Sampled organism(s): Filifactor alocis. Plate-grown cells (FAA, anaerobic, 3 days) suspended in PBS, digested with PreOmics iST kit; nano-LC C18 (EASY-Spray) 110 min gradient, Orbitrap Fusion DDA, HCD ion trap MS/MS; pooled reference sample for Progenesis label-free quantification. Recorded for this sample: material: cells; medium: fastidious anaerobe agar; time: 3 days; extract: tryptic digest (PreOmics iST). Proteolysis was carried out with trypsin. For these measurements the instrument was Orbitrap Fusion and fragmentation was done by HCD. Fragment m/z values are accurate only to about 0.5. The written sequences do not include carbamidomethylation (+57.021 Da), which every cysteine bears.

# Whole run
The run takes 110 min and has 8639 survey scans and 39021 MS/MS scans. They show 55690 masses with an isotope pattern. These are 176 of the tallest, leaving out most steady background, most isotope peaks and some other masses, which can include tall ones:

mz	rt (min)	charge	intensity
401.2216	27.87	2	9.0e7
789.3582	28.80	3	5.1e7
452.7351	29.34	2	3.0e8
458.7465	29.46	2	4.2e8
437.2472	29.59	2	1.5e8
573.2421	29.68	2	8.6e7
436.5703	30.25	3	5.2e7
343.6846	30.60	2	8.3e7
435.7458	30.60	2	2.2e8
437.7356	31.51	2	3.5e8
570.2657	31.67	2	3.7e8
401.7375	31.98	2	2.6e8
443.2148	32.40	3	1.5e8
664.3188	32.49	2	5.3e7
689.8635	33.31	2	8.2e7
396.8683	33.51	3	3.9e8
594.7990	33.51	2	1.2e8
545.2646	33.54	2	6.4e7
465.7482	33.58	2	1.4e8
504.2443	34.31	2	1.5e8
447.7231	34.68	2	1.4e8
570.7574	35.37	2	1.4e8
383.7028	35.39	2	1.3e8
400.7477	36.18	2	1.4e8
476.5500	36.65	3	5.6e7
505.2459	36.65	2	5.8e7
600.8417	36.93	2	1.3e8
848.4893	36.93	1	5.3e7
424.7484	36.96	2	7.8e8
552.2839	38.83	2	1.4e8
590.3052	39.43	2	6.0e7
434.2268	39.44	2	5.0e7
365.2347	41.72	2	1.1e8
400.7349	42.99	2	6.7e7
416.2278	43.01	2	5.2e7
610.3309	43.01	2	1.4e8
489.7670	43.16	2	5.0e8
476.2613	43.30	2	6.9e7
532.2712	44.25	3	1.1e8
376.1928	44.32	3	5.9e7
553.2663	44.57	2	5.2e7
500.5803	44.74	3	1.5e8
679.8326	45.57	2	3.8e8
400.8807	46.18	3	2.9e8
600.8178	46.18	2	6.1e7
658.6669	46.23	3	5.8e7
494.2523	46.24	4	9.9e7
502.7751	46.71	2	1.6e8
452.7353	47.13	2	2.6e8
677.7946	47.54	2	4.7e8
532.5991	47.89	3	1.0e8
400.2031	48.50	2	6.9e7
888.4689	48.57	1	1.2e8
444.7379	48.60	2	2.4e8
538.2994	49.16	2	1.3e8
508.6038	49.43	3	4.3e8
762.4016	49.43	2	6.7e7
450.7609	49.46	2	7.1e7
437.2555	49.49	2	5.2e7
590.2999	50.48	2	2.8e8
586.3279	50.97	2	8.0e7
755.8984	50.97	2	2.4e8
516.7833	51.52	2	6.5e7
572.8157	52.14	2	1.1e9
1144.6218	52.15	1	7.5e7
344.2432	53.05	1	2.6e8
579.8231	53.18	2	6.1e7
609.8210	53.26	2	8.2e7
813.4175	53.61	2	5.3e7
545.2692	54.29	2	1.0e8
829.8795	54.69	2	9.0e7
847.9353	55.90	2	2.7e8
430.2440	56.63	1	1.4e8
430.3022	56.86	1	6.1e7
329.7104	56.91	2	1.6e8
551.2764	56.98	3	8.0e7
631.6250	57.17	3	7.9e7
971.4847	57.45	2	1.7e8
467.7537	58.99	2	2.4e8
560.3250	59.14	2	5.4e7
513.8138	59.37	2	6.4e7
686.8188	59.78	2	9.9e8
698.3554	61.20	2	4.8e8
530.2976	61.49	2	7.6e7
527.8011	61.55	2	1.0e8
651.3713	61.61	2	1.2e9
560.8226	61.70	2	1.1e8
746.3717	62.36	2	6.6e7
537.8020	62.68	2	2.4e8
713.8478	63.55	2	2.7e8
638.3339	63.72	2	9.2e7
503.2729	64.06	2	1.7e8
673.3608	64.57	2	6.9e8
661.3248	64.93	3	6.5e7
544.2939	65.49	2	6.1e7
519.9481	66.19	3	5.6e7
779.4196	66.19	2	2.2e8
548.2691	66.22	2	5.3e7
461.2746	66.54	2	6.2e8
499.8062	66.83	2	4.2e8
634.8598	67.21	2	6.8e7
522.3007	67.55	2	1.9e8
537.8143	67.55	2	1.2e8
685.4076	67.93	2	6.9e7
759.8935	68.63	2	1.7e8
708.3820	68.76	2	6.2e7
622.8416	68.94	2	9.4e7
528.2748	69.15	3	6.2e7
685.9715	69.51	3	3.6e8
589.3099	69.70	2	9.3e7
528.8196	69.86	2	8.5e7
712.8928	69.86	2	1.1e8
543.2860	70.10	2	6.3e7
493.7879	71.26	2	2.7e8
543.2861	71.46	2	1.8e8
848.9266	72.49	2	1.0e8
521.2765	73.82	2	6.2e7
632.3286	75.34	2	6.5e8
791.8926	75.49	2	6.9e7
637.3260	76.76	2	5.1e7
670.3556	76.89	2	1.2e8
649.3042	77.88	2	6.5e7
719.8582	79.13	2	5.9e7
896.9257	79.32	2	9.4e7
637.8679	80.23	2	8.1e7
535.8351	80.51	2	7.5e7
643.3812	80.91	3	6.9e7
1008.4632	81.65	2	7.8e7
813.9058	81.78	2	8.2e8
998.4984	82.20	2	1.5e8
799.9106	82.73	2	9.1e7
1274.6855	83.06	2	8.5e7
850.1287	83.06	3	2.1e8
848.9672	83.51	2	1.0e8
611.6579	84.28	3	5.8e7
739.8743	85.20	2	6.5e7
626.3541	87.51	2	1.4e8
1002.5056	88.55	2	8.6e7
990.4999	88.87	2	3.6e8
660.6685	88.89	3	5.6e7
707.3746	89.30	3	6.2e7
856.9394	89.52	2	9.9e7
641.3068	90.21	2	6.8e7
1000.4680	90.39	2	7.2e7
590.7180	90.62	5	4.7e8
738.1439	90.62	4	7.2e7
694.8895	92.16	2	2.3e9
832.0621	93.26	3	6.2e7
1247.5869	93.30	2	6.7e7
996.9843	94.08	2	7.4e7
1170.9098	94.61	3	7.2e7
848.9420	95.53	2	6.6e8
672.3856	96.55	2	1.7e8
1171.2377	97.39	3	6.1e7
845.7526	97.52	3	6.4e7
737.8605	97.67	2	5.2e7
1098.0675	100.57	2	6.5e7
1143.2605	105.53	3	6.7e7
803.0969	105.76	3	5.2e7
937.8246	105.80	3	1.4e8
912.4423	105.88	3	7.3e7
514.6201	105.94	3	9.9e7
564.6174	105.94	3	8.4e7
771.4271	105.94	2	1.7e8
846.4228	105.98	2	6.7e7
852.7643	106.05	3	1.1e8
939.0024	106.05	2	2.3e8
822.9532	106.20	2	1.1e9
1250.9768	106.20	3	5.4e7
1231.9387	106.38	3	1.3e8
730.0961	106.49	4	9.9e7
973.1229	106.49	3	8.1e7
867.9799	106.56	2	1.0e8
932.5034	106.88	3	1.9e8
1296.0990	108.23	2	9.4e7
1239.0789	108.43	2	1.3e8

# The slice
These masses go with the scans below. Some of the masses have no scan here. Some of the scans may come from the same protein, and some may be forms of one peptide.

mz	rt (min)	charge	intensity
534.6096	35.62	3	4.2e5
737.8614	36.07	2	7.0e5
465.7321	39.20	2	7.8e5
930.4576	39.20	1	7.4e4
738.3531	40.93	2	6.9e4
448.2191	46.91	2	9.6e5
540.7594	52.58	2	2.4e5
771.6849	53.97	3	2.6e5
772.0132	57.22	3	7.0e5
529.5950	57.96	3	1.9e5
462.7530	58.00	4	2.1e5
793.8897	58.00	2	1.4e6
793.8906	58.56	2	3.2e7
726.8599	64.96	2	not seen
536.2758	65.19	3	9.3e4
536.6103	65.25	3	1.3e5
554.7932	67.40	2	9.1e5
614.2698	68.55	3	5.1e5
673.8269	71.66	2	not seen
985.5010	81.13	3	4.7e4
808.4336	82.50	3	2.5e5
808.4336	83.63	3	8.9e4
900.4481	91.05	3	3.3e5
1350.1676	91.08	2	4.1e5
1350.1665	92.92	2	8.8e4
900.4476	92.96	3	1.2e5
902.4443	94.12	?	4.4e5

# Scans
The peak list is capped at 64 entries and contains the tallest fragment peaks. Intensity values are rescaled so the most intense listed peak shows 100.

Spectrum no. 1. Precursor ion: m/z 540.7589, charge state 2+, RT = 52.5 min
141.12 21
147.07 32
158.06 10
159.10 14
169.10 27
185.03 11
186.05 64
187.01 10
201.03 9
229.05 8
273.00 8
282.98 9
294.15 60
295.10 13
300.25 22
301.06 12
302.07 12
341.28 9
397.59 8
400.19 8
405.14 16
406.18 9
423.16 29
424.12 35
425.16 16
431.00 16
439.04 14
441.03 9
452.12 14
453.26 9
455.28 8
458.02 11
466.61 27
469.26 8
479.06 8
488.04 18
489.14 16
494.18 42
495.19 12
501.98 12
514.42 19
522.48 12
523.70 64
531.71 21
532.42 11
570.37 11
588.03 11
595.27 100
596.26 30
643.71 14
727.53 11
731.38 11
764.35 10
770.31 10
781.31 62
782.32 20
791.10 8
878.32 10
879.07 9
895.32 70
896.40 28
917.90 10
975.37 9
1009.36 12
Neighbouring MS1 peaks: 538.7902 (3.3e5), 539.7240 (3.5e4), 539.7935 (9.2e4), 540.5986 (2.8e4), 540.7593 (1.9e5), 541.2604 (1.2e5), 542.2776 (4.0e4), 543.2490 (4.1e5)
Labelled peaks:
y1: 147.07
y2: 294.15
y3: 423.16
y4: 494.18
y5: 595.27
y6: 781.31
y7: 895.32
y8: 1009.36
b2: 186.05
y3-18: 405.14
y6-17: 764.35
y7-17: 878.32
b2-17: 169.10
b3-17: 282.98
b7-17: 770.31
a2: 158.06
precursor-18^2+: 531.71
imm(W): 159.10
y4 iso1: 495.19
y5 iso1: 596.26
y6 iso1: 782.32
y7 iso1: 896.40
Suggested sequence: ANNWTAEFK - 0.99
Source protein: LPXTG-motif cell wall anchor domain protein (HMPREF0389_01750, E8RK80)

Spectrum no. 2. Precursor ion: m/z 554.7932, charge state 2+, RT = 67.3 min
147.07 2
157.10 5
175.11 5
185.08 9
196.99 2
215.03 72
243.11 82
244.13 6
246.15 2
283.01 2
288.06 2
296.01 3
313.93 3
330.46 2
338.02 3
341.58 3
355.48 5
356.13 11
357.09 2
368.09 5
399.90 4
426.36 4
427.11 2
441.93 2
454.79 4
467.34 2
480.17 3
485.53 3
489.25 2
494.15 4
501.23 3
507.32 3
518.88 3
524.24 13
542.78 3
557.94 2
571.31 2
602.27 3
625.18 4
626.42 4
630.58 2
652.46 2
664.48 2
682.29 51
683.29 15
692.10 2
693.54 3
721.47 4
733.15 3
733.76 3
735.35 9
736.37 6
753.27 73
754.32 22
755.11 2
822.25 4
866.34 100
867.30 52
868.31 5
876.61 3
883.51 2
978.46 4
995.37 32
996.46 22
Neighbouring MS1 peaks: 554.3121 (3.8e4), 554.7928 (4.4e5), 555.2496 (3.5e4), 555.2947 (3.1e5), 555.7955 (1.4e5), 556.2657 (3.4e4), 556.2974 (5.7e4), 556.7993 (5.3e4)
Labelled peaks:
y1: 175.11
y3: 524.24
y4: 625.18
y5: 682.29
y5^2+: 341.58
y6: 753.27
y7: 866.34
y8: 995.37
b2: 243.11
b3: 356.13
b4: 427.11
y1-18: 157.10
y6-18: 735.35
y8-17: 978.46
a2: 215.03
b3 iso1: 357.09
y5 iso1: 683.29
y6 iso1: 754.32
y7 iso1: 867.30
y8 iso1: 996.46
Suggested sequence: IELAGTWYR - 0.99
Source protein: LPXTG-motif cell wall anchor domain protein (HMPREF0389_01750, E8RK80)

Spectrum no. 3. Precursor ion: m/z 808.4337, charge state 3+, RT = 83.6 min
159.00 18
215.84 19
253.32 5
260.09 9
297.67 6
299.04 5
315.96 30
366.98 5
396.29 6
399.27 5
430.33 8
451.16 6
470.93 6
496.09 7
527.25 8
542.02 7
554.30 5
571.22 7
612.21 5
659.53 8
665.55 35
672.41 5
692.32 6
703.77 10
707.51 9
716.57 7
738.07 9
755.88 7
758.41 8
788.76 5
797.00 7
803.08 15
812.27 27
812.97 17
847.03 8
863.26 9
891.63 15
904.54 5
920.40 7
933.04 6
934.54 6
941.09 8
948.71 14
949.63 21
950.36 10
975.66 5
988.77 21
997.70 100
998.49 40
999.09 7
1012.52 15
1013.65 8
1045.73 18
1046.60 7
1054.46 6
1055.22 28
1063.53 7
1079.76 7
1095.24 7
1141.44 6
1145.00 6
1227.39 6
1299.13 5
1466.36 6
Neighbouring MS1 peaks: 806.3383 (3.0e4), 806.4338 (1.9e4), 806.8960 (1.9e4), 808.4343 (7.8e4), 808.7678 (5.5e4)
Labelled peaks:
y2: 260.09
y9: 1012.52
y13^2+: 707.51
y15^2+: 812.27
y15^3+: 542.02
y16^2+: 863.26
y17^2+: 891.63
y18^2+: 948.71
y19^2+: 997.70
y19^3+: 665.55
y20^2+: 1054.46
b2: 315.96
b3: 430.33
b3^2+: 215.84
b4: 527.25
y20-18^2+: 1045.73
y19-18^2+ or y19-17^2+: 988.77
imm(W): 159.00
y9 iso1: 1013.65
Suggested sequence: WENPDGTPLTGDKPTISLQLLK - 0.90
Source protein: LPXTG-motif cell wall anchor domain protein (HMPREF0389_01750, E8RK80)

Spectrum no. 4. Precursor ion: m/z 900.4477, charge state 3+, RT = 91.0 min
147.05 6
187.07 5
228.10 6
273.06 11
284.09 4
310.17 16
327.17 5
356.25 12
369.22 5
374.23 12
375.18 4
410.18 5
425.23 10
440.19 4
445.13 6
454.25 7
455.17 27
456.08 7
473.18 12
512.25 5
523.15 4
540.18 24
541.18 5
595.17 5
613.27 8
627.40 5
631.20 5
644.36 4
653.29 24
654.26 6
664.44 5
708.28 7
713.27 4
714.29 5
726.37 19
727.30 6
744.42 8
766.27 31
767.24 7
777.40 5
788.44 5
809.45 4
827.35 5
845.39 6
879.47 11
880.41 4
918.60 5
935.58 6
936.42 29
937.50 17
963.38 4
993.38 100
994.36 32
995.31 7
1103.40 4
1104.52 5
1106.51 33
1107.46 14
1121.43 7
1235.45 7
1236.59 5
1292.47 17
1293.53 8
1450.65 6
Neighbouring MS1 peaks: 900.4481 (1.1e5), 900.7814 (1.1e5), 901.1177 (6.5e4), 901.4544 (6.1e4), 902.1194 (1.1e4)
Labelled peaks:
y1: 147.05
y2: 310.17
y3: 425.23
y4: 540.18
y5: 653.29
y5^2+: 327.17
y6: 766.27
y7: 879.47
y7^2+: 440.19
y8: 936.42
y9: 993.38
y10: 1106.51
y12: 1292.47
y14: 1450.65
b3: 273.06
b4: 374.23
b5: 473.18
b7: 631.20
b8: 744.42
b9: 845.39
y4-17: 523.15
b4-18: 356.25
b5-18: 455.17
b6-18: 512.25
b7-18: 613.27
b9-18: 827.35
b17-18^2+: 788.44
b8-18 or y14^2+: 726.37
b4 iso1: 375.18
y4 iso1: 541.18
y5 iso1: 654.26
y6 iso1: 767.24
y7 iso1: 880.41
y8 iso1: 937.50
y9 iso1: 994.36
y10 iso1: 1107.46
y12 iso1: 1293.53
Suggested sequence: SGQTVGTITSTTDGTGELGGLLLDDYK - 0.99
Source protein: LPXTG-motif cell wall anchor domain protein (HMPREF0389_01750, E8RK80)

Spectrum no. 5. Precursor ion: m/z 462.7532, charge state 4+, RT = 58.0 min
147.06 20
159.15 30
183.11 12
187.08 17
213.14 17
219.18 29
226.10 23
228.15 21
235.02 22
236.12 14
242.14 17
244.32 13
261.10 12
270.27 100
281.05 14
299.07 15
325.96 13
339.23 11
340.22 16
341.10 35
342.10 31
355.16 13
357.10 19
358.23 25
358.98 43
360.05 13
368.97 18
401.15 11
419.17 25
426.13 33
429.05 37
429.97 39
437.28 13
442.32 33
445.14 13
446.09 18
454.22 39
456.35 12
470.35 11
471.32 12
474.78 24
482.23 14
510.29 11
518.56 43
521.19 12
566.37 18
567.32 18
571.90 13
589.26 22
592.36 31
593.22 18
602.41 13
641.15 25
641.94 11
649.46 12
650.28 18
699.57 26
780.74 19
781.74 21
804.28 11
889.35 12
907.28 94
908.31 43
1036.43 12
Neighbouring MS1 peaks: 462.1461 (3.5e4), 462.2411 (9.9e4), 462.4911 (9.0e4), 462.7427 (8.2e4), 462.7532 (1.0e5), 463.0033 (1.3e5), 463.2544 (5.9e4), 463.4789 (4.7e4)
Labelled peaks:
y1: 147.06
y2: 261.10
y4: 419.17
y5: 566.37
y8: 907.28
y9^2+: 518.56
y14^2+: 804.28
b2: 242.14
b3: 357.10
b8^2+: 471.32
y4-18: 401.15
b3-18: 339.23
b4-17: 437.28
y6^2+ or b9-18^3+: 341.10
b4 or y8^2+: 454.22
y8 iso1: 908.31
Suggested sequence: LKDPIFVKPEDFGTNK - 0.99
Source protein: LPXTG-motif cell wall anchor domain protein (HMPREF0389_01750, E8RK80)

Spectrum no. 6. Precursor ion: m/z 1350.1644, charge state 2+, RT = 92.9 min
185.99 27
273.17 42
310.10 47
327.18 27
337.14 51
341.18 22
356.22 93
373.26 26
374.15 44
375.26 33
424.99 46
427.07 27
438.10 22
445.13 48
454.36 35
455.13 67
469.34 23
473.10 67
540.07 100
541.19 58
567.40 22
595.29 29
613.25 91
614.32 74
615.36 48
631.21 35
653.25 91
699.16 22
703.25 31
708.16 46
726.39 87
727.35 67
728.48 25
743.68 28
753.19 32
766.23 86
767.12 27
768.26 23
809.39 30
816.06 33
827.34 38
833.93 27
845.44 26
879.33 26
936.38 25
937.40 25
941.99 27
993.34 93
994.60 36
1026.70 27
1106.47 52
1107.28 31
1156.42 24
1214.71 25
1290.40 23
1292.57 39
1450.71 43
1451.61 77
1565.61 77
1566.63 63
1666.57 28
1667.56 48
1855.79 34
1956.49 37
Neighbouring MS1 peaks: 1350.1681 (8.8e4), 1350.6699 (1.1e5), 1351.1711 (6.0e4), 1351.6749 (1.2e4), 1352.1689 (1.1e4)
Same neutral mass as scan 4, at another charge, but 2 min later. The peaks in common include that scan's y5, y6, y7, y8, y9, y10, y12 and y14.
Labelled peaks:
y2: 310.10
y3: 424.99
y4: 540.07
y5: 653.25
y6: 766.23
y7: 879.33
y8: 936.38
y9: 993.34
y10: 1106.47
y12: 1292.57
y14: 1450.71
y15: 1565.61
y16: 1666.57
y16^2+: 833.93
b3: 273.17
b4: 374.15
b5: 473.10
b7: 631.21
b9: 845.44
b5-18: 455.13
b7-18: 613.25
b9-18: 827.34
a5: 445.13
y6 iso1: 767.12
y10 iso1: 1107.28
y15 iso1: 1566.63
Suggested sequence: SGQTVGTITSTTDGTGELGGLLLDDYK - 0.99
Source protein: LPXTG-motif cell wall anchor domain protein (HMPREF0389_01750, E8RK80)

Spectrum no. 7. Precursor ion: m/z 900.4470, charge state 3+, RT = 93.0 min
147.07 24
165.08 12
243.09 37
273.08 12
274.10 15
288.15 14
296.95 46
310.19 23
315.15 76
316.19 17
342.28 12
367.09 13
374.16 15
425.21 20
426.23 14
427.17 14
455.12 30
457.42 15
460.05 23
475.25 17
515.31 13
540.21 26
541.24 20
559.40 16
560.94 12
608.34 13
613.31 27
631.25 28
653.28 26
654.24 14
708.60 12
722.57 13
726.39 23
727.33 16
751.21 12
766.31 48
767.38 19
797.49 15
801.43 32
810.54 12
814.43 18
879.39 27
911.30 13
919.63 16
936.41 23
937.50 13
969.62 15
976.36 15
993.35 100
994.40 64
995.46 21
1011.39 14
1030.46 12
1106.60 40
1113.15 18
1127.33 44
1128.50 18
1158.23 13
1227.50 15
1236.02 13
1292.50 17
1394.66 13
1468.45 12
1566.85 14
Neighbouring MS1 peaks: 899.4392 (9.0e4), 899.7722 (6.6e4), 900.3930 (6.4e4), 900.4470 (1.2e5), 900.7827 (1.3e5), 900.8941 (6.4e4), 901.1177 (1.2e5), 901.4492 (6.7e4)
The same precursor as scan 4, but 2 min later. Recurring here: that scan's y4, y5, y6, y7, y8, y9, y10 and y12.
Labelled peaks:
y1: 147.07
y2: 310.19
y3: 425.21
y4: 540.21
y5: 653.28
y6: 766.31
y7: 879.39
y8: 936.41
y9: 993.35
y10: 1106.60
y12: 1292.50
b3: 273.08
b4: 374.16
b7: 631.25
b17^2+: 797.49
y19-18^2+: 969.62
b5-18: 455.12
b7-18: 613.31
y5 iso1: 654.24
y6 iso1: 767.38
y8 iso1: 937.50
y9 iso1: 994.40
Suggested sequence: SGQTVGTITSTTDGTGELGGLLLDDYK - 0.99
Source protein: LPXTG-motif cell wall anchor domain protein (HMPREF0389_01750, E8RK80)

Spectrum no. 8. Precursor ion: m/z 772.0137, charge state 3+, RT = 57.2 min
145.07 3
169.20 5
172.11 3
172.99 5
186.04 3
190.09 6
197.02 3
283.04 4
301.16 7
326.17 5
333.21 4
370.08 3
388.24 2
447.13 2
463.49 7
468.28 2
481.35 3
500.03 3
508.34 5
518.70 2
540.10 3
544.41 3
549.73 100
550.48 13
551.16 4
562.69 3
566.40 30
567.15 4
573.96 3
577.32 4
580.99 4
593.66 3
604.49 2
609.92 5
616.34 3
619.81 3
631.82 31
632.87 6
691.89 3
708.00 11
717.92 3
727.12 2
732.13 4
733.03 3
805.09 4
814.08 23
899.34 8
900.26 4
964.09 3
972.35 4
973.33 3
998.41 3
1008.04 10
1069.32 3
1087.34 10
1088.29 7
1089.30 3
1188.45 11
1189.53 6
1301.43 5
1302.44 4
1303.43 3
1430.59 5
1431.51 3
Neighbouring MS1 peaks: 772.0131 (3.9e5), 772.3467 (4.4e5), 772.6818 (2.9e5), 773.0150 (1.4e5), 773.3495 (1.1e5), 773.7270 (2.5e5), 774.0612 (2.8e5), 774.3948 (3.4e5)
Labelled peaks:
y2: 333.21
y8: 972.35
y9: 1087.34
y10: 1188.45
y12: 1430.59
y14^2+: 814.08
y16^2+: 899.34
y17^2+: 964.09
b2: 172.99
b3: 301.16
y9-18: 1069.32
b3-18: 283.04
b4-18: 370.08
a2: 145.07
y8 iso1: 973.33
y9 iso1: 1088.29
y10 iso1: 1189.53
y12 iso1: 1431.51
Suggested sequence: DGQSEGNPVELTN(deam)GNTTHEWK - 0.80; DGQSEGNPVELTNGN(deam)TTHEWK - 0.10
Source protein: LPXTG-motif cell wall anchor domain protein (HMPREF0389_01750, E8RK80)

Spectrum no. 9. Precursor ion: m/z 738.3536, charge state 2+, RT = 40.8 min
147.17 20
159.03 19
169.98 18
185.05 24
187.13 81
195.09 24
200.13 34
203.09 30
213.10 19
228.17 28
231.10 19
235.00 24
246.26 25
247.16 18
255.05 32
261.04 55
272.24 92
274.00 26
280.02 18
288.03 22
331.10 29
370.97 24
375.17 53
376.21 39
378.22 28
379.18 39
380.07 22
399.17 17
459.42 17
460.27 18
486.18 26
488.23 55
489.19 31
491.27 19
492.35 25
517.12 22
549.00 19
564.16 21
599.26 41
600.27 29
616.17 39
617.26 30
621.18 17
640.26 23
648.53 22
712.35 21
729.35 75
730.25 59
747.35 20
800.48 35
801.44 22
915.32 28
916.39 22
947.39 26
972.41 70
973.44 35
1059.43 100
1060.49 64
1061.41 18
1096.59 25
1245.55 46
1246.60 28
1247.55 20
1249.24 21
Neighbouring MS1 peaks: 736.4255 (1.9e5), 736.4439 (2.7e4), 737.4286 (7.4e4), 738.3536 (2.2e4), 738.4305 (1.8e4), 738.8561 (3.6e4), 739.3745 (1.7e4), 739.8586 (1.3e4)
Labelled peaks:
y1: 147.17
y2: 261.04
y3: 375.17
y4: 488.23
y5: 616.17
y7: 800.48
y8: 915.32
y9: 972.41
y10: 1059.43
y12: 1245.55
b2: 231.10
b3: 288.03
y5-17: 599.26
y6-17: 712.35
b2-18: 213.10
b4-18: 399.17
b5-18: 486.18
a2: 203.09
y7 iso1: 801.44
y9 iso1: 973.44
y10 iso1: 1060.49
y12 iso1: 1246.60
Suggested sequence: ETGESGN(deam)AIQLNNK - 0.80; ETGESGNAIQLN(deam)NK - 0.10
Source protein: LPXTG-motif cell wall anchor domain protein (HMPREF0389_01750, E8RK80)

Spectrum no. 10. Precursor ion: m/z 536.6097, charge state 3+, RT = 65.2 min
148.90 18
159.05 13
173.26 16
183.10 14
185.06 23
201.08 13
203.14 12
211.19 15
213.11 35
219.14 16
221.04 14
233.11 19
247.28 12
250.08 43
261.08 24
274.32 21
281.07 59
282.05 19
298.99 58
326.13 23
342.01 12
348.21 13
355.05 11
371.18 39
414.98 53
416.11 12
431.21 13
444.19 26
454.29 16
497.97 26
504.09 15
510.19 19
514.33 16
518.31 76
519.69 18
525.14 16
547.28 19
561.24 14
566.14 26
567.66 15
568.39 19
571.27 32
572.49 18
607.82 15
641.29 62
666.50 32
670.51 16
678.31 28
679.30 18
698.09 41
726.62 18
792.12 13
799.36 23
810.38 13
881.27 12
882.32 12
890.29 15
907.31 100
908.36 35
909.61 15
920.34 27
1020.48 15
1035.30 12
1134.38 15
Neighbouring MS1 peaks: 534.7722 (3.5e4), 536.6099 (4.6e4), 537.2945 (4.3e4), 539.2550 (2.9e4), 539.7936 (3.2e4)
Labelled peaks:
y2: 261.08
y5: 566.14
y7: 810.38
y8: 907.31
y8^2+: 454.29
y9^2+: 518.31
y10: 1134.38
y10^2+: 567.66
y11^2+: 641.29
y12^2+: 698.09
b2: 213.11
b3: 326.13
y8-17: 890.29
a2: 185.06
y8 iso1: 908.36
Suggested sequence: DPIFVKPEDFGTNK as its M+1 isotope - 0.99
Source protein: LPXTG-motif cell wall anchor domain protein (HMPREF0389_01750, E8RK80)

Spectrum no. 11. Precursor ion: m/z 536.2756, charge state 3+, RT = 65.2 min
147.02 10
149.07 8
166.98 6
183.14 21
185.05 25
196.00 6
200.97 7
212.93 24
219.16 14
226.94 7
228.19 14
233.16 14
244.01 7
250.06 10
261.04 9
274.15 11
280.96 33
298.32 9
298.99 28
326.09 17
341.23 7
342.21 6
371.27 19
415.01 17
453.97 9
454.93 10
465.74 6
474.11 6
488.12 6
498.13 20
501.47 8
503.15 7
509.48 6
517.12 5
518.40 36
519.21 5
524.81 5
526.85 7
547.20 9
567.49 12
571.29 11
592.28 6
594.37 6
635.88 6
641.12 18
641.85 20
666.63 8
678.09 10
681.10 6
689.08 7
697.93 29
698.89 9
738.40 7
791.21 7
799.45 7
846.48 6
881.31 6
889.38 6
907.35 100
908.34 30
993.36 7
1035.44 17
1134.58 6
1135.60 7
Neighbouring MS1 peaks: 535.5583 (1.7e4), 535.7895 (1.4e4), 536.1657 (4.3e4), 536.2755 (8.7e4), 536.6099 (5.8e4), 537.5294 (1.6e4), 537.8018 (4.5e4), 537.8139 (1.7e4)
Relative to scan 5, this peptide measures about 241.18 Da lighter. The peaks in common include scan 5's y1, y2, y8 and y9^2+.
Labelled peaks:
y1: 147.02
y2: 261.04
y6: 681.10
y6^2+: 341.23
y8: 907.35
y8^2+: 453.97
y9: 1035.44
y9^2+: 518.40
y10: 1134.58
y11^2+: 641.12
y12^2+: 697.93
y13^3+: 498.13
b2: 212.93
b3: 326.09
y2-17: 244.01
y8-18: 889.38
a2: 185.05
y8 iso1: 908.34
Suggested sequence: DPIFVKPEDFGTNK - 0.99
Source protein: LPXTG-motif cell wall anchor domain protein (HMPREF0389_01750, E8RK80)

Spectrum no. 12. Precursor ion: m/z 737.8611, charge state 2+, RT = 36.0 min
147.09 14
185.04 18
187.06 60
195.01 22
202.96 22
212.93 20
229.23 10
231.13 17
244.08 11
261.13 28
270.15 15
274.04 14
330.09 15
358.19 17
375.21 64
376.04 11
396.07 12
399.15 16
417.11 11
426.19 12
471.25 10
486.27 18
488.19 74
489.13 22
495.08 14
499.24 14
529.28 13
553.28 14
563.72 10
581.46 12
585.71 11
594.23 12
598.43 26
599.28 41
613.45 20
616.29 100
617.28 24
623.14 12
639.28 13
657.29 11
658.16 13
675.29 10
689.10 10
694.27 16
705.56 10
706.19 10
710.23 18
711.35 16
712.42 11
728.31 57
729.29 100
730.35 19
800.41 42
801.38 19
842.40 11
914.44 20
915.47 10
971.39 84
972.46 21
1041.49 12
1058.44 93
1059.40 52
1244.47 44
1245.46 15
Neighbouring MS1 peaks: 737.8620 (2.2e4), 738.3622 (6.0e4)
Labelled peaks:
y1: 147.09
y2: 261.13
y3: 375.21
y4: 488.19
y5: 616.29
y7: 800.41
y8: 914.44
y9: 971.39
y10: 1058.44
y11^2+: 594.23
y12: 1244.47
b2: 231.13
b4: 417.11
b7: 675.29
y2-17: 244.08
y5-17: 599.28
y10-17: 1041.49
b2-18: 212.93
b4-18: 399.15
b7-17: 658.16
a2: 202.96
y3 iso1: 376.04
y4 iso1: 489.13
y5 iso1: 617.28
y7 iso1: 801.38
y8 iso1: 915.47
y9 iso1: 972.46
y10 iso1: 1059.40
y12 iso1: 1245.46
Suggested sequence: ETGESGNAIQLNNK - 0.99
Source protein: LPXTG-motif cell wall anchor domain protein (HMPREF0389_01750, E8RK80)

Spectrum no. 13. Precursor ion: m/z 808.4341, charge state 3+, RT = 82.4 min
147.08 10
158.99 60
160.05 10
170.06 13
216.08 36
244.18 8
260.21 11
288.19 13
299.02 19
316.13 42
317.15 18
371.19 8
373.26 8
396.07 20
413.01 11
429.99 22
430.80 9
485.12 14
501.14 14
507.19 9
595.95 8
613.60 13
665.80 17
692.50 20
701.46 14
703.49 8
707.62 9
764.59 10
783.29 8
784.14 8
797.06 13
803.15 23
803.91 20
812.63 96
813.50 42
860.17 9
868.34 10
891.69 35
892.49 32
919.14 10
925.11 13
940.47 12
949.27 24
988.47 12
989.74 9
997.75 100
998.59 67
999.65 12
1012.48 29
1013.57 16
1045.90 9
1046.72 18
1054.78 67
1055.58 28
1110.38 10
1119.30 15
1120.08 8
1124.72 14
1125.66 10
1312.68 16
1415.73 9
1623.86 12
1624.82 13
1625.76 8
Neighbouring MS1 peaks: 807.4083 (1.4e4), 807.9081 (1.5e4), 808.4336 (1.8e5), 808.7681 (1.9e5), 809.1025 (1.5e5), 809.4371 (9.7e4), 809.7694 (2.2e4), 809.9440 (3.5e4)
The same precursor as scan 3. Recurring here: that scan's b3, y2, y9, y13^2+, y15^2+, y17^2+, y19^2+ and y20^2+.
Labelled peaks:
y1: 147.08
y2: 260.21
y3: 373.26
y4: 501.14
y6: 701.46
y9: 1012.48
y12: 1312.68
y13^2+: 707.62
y15: 1623.86
y15^2+: 812.63
y17^2+: 891.69
y18^2+: 949.27
y19^2+: 997.75
y20^2+: 1054.78
y20^3+: 703.49
y21^2+: 1119.30
b2: 316.13
b3: 429.99
y19-18^2+: 988.47
b3-17: 413.01
b7-17: 783.29
imm(W): 158.99
y9 iso1: 1013.57
y15 iso1: 1624.82
Suggested sequence: WENPDGTPLTGDKPTISLQLLK - 0.99
Source protein: LPXTG-motif cell wall anchor domain protein (HMPREF0389_01750, E8RK80)

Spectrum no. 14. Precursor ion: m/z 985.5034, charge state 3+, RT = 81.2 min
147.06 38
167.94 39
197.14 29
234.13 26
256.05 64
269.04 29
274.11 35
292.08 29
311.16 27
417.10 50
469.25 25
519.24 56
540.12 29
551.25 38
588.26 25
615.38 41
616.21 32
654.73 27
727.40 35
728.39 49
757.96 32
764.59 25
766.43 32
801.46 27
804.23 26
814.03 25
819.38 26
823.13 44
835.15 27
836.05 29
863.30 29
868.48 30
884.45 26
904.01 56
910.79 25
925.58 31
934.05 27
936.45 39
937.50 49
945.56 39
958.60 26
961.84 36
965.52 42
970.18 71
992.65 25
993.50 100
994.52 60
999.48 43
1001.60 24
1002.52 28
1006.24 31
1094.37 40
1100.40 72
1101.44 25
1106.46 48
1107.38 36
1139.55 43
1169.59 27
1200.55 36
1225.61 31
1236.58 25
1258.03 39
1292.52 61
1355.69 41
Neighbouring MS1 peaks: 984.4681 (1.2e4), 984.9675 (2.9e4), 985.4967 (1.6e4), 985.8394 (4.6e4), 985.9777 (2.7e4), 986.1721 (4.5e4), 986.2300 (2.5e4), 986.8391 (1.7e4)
Against scan 4, the neutral mass is about 255.17 Da heavier. The peaks in common include that scan's y1, y4, y6, y8, y9, y10 and y12. Shifted by that mass: scan 4's b5 to 728.39 (b7 here), b8 to 999.48 (b10 here), b9 to 1100.40 (b11 here).
Labelled peaks:
y1: 147.06
y4: 540.12
y6: 766.43
y8: 936.45
y9: 993.50
y10: 1106.46
y12: 1292.52
y17^2+: 884.45
b2: 256.05
b7: 728.39
b10: 999.48
b11: 1100.40
y2-18: 292.08
b9-18: 868.48
b12-18: 1169.59
y9 iso1: 994.52
b11 iso1: 1101.44
y10 iso1: 1107.38
Suggested sequence: VRSGQTVGTITSTTDGTGELGGLLLDDYK - 0.90
Source protein: LPXTG-motif cell wall anchor domain protein (HMPREF0389_01750, E8RK80)

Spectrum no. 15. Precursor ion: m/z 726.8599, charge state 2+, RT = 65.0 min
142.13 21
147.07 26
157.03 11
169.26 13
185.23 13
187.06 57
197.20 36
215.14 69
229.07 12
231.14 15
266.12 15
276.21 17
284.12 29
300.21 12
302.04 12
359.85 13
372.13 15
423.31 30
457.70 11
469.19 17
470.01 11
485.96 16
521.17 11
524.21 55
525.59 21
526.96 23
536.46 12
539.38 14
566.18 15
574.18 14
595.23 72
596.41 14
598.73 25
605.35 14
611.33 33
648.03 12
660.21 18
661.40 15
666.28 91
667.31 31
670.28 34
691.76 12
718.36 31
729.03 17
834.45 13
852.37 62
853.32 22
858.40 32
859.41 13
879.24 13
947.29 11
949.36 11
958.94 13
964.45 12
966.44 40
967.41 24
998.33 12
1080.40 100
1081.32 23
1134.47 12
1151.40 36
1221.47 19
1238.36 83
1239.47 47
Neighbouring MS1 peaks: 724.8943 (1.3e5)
Labelled peaks:
y1: 147.07
y2: 276.21
y3: 423.31
y4: 524.21
y5: 595.23
y6: 666.28
y7: 852.37
y8: 966.44
y9: 1080.40
y10: 1151.40
y11: 1238.36
y12^2+: 670.28
b2: 215.14
b3: 302.04
b8: 858.40
y8-17: 949.36
y10-17: 1134.47
y11-17: 1221.47
b3-18: 284.12
b5-18: 469.19
a2: 187.06
y5 iso1: 596.41
y6 iso1: 667.31
y7 iso1: 853.32
b8 iso1: 859.41
y8 iso1: 967.41
y9 iso1: 1081.32
y11 iso1: 1239.47
Suggested sequence: LTSANNWAATFEK - 0.99
Source protein: LPXTG-motif cell wall anchor domain protein (HMPREF0389_01750, E8RK80)

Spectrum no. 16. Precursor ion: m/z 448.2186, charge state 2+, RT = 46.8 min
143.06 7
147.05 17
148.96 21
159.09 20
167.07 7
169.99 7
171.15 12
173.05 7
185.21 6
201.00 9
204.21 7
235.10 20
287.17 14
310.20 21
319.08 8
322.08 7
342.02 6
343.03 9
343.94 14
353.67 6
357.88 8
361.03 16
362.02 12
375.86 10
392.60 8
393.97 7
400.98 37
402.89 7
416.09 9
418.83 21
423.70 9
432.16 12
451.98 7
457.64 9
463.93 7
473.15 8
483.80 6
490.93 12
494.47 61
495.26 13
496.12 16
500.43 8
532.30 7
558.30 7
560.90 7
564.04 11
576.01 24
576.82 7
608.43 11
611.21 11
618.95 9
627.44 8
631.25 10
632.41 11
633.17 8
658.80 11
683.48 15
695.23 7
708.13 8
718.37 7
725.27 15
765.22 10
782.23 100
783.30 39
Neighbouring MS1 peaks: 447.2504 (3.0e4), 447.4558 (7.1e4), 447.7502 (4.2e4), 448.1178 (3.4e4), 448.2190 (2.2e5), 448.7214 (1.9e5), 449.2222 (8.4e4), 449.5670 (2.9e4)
Labelled peaks:
y1: 147.05
y2: 310.20
y3: 496.12
y4: 611.21
y5: 725.27
y6: 782.23
b2: 171.15
y6-17: 765.22
a2: 143.06
a5: 558.30
imm(W): 159.09
y6 iso1: 783.30
Suggested sequence: LGNDWYK - 0.98
Source protein: LPXTG-motif cell wall anchor domain protein (HMPREF0389_01750, E8RK80)

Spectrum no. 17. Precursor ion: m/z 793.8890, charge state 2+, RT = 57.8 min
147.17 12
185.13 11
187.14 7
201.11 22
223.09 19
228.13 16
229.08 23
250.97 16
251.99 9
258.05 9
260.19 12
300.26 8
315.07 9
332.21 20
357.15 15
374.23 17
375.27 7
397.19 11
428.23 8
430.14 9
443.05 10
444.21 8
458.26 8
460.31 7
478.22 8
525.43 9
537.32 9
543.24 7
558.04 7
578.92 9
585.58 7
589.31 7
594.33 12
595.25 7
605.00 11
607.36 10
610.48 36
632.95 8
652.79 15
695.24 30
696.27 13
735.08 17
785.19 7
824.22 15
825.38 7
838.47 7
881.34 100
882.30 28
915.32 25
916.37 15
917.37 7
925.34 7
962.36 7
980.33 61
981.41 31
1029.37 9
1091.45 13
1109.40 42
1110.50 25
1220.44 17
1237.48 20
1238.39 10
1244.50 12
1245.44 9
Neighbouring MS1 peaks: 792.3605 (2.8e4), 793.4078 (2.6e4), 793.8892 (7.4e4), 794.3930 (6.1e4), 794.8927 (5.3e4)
Labelled peaks:
y2: 260.19
y3: 374.23
y4: 537.32
y5: 594.33
y6: 695.24
y7: 824.22
y8: 881.34
y9: 980.33
y10: 1109.40
y11: 1237.48
b2: 250.97
b4: 478.22
y3-17: 357.15
y9-18: 962.36
y10-18: 1091.45
y11-17: 1220.44
b5-18: 589.31
a2: 223.09
y6 iso1: 696.27
y7 iso1: 825.38
y8 iso1: 882.30
y9 iso1: 981.41
y10 iso1: 1110.50
y11 iso1: 1238.39
Suggested sequence: YSVQEVGETGYNIK - 0.99
Source protein: LPXTG-motif cell wall anchor domain protein (HMPREF0389_01750, E8RK80)

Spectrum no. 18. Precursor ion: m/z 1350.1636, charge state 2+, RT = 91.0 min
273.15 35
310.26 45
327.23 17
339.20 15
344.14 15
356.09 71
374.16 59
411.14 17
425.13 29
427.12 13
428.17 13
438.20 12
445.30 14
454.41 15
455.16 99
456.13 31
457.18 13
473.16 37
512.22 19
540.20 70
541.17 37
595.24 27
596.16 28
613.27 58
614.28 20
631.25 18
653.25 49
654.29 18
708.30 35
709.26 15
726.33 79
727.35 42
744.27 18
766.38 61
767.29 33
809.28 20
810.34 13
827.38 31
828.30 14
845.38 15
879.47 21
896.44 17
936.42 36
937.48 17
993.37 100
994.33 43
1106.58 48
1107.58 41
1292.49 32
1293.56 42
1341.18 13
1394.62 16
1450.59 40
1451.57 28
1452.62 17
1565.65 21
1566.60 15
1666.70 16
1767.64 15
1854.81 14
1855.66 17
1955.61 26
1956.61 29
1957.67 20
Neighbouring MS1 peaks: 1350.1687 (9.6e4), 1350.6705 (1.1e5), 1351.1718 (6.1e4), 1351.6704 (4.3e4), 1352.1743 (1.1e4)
The same precursor as scan 6, but 2 min earlier. The peaks in common include that scan's y7, y8, y9, y10, y12, y14, y15 and y16.
Labelled peaks:
y2: 310.26
y3: 425.13
y4: 540.20
y5: 653.25
y6: 766.38
y7: 879.47
y8: 936.42
y9: 993.37
y10: 1106.58
y12: 1292.49
y14: 1450.59
y15: 1565.65
y16: 1666.70
y18: 1854.81
b3: 273.15
b4: 374.16
b5: 473.16
b7: 631.25
b8: 744.27
b9: 845.38
b4-18: 356.09
b5-18: 455.16
b6-18: 512.22
b7-18: 613.27
b9-18: 827.38
a5: 445.30
b8-18 or y14^2+: 726.33
precursor-18^2+: 1341.18
b5-18 iso1: 456.13
y5 iso1: 654.29
y6 iso1: 767.29
y8 iso1: 937.48
y9 iso1: 994.33
y10 iso1: 1107.58
y14 iso1: 1451.57
y15 iso1: 1566.60
y18 iso1: 1855.66
Suggested sequence: SGQTVGTITSTTDGTGELGGLLLDDYK - 0.99
Source protein: LPXTG-motif cell wall anchor domain protein (HMPREF0389_01750, E8RK80)

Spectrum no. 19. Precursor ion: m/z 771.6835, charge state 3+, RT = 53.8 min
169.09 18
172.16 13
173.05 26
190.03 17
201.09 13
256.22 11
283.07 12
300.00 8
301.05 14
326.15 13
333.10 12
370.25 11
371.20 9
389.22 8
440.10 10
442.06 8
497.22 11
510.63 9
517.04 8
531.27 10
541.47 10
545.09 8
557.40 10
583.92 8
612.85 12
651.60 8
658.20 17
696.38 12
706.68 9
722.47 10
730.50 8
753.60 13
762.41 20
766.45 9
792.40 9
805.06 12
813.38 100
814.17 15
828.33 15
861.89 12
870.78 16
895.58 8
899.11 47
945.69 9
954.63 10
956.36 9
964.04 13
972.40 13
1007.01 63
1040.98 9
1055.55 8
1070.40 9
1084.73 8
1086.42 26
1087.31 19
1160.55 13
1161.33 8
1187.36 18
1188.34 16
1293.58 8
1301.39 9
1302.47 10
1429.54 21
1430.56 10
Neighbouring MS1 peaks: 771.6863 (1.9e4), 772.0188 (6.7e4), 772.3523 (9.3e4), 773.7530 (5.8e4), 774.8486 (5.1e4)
Labelled peaks:
y2: 333.10
y8: 972.40
y9: 1086.42
y10: 1187.36
y12: 1429.54
y14^2+: 813.38
y16^2+: 899.11
y18^2+: 1007.01
b2: 173.05
b3: 301.05
b5: 517.04
b3-18: 283.07
y9 iso1: 1087.31
y10 iso1: 1188.34
y12 iso1: 1430.56
Suggested sequence: DGQSEGNPVELTNGNTTHEWK - 0.99
Source protein: LPXTG-motif cell wall anchor domain protein (HMPREF0389_01750, E8RK80)

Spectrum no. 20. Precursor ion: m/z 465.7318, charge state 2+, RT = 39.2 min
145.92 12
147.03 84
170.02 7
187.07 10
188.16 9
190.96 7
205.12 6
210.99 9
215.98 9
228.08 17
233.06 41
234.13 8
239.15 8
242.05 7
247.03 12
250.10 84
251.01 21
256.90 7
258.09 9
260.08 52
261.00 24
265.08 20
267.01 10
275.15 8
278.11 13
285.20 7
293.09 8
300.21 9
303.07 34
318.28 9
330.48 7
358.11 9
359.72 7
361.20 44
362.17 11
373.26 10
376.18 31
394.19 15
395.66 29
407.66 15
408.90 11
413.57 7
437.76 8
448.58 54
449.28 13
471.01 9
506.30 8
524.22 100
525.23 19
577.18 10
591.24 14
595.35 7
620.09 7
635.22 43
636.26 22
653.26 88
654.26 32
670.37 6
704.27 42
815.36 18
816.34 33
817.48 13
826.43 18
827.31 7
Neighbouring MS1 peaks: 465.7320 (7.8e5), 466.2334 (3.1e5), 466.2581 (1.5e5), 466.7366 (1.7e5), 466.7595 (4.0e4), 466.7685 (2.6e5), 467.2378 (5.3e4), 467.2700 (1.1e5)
Labelled peaks:
y1: 147.03
y2: 260.08
y3: 361.20
y4: 524.22
y5: 653.26
y6: 816.34
b2: 278.11
y2-18: 242.05
a2: 250.10
y3 iso1: 362.17
y4 iso1: 525.23
y5 iso1: 654.26
y6 iso1: 817.48
Suggested sequence: NYEYTIK - 0.99
Source protein: LPXTG-motif cell wall anchor domain protein (HMPREF0389_01750, E8RK80)

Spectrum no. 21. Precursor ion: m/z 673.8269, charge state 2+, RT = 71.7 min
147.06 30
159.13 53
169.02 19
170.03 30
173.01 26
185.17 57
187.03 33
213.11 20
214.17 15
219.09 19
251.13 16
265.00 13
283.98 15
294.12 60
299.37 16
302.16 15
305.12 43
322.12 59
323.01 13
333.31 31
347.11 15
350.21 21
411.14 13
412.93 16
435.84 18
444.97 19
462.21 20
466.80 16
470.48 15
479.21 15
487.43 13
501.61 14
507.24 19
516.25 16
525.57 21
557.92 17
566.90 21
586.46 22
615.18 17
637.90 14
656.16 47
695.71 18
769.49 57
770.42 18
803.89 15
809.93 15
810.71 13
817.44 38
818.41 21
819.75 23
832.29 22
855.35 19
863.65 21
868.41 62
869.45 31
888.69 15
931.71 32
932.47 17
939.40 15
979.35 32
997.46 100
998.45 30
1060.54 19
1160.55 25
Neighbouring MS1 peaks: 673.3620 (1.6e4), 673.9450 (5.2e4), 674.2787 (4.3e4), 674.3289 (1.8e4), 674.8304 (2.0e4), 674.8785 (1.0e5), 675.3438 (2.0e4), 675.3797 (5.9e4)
Labelled peaks:
y1: 147.06
y6: 656.16
y7: 769.49
y8: 868.41
y9: 997.46
y10: 1160.55
b2: 350.21
b3: 479.21
a2: 322.12
y7 iso1: 770.42
y8 iso1: 869.45
y9 iso1: 998.45
Suggested sequence: WYEVIYGGTMK - 0.99
Source protein: LPXTG-motif cell wall anchor domain protein (HMPREF0389_01750, E8RK80)

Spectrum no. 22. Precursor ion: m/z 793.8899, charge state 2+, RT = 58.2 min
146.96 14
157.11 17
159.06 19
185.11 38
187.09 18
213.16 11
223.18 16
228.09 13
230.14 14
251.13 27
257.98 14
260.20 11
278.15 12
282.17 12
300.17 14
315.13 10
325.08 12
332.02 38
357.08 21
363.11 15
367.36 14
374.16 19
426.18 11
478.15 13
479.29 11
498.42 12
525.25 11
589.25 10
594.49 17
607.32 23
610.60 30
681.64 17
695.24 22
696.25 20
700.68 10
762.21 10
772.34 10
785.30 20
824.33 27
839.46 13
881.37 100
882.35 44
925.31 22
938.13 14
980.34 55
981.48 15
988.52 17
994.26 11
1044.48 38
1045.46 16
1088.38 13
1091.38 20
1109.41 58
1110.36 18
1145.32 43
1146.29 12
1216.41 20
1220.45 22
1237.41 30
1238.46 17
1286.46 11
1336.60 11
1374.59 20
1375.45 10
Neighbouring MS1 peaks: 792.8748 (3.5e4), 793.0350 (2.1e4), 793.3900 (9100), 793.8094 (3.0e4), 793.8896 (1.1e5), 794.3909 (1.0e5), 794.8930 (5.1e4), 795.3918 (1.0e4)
Same precursor as scan 17 and at about the same time. Recurring here: scan 17's y3, y5, y6, y7, y8, y9, y10 and y11.
Labelled peaks:
y1: 146.96
y2: 260.20
y3: 374.16
y5: 594.49
y6: 695.24
y7: 824.33
y8: 881.37
y9: 980.34
y10: 1109.41
y11: 1237.41
y12: 1336.60
b2: 251.13
b4: 478.15
b5: 607.32
y3-17: 357.08
y10-18: 1091.38
y11-17: 1220.45
b3-18: 332.02
b5-18: 589.25
a2: 223.18
y8 iso1: 882.35
y9 iso1: 981.48
y10 iso1: 1110.36
y11 iso1: 1238.46
Suggested sequence: YSVQEVGETGYNIK - 0.99
Source protein: LPXTG-motif cell wall anchor domain protein (HMPREF0389_01750, E8RK80)

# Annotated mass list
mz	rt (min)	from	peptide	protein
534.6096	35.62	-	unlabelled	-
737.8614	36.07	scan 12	ETGESGNAIQLNNK	LPXTG-motif cell wall anchor domain protein (E8RK80)
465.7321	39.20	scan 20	NYEYTIK	LPXTG-motif cell wall anchor domain protein (E8RK80)
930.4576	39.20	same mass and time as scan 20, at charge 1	NYEYTIK	LPXTG-motif cell wall anchor domain protein (E8RK80)
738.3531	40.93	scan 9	ETGESGN(deam)AIQLNNK (site uncertain)	LPXTG-motif cell wall anchor domain protein (E8RK80)
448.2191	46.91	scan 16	LGNDWYK	LPXTG-motif cell wall anchor domain protein (E8RK80)
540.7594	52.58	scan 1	ANNWTAEFK	LPXTG-motif cell wall anchor domain protein (E8RK80)
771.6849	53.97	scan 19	DGQSEGNPVELTNGNTTHEWK	LPXTG-motif cell wall anchor domain protein (E8RK80)
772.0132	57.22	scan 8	DGQSEGNPVELTN(deam)GNTTHEWK (site uncertain)	LPXTG-motif cell wall anchor domain protein (E8RK80)
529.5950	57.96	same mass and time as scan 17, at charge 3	YSVQEVGETGYNIK	LPXTG-motif cell wall anchor domain protein (E8RK80)
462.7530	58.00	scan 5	LKDPIFVKPEDFGTNK	LPXTG-motif cell wall anchor domain protein (E8RK80)
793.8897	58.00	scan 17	YSVQEVGETGYNIK	LPXTG-motif cell wall anchor domain protein (E8RK80)
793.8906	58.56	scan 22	YSVQEVGETGYNIK	LPXTG-motif cell wall anchor domain protein (E8RK80)
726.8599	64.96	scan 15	LTSANNWAATFEK	LPXTG-motif cell wall anchor domain protein (E8RK80)
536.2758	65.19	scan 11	DPIFVKPEDFGTNK	LPXTG-motif cell wall anchor domain protein (E8RK80)
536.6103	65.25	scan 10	DPIFVKPEDFGTNK as its M+1 isotope	LPXTG-motif cell wall anchor domain protein (E8RK80)
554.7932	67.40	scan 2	IELAGTWYR	LPXTG-motif cell wall anchor domain protein (E8RK80)
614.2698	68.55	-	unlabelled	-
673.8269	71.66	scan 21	WYEVIYGGTMK	LPXTG-motif cell wall anchor domain protein (E8RK80)
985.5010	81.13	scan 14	VRSGQTVGTITSTTDGTGELGGLLLDDYK	LPXTG-motif cell wall anchor domain protein (E8RK80)
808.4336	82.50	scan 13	WENPDGTPLTGDKPTISLQLLK	LPXTG-motif cell wall anchor domain protein (E8RK80)
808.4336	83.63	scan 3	WENPDGTPLTGDKPTISLQLLK	LPXTG-motif cell wall anchor domain protein (E8RK80)
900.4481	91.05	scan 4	SGQTVGTITSTTDGTGELGGLLLDDYK	LPXTG-motif cell wall anchor domain protein (E8RK80)
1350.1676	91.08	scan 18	SGQTVGTITSTTDGTGELGGLLLDDYK	LPXTG-motif cell wall anchor domain protein (E8RK80)
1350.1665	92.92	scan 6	SGQTVGTITSTTDGTGELGGLLLDDYK	LPXTG-motif cell wall anchor domain protein (E8RK80)
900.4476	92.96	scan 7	SGQTVGTITSTTDGTGELGGLLLDDYK	LPXTG-motif cell wall anchor domain protein (E8RK80)
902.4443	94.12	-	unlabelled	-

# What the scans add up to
- Scans 1, 2, 3, 4, 5, 6, 7, 8, 9, 10, 11, 12, 13, 14, 15, 16, 17, 18, 19, 20, 21 and 22: 14 peptides of LPXTG-motif cell wall anchor domain protein (HMPREF0389_01750, E8RK80). These scans cover residues 356-384, 397-412, 436-478, 492-512, 584-592, 611-635, 696-708, 719-725 and 734-742 of its 886 residues.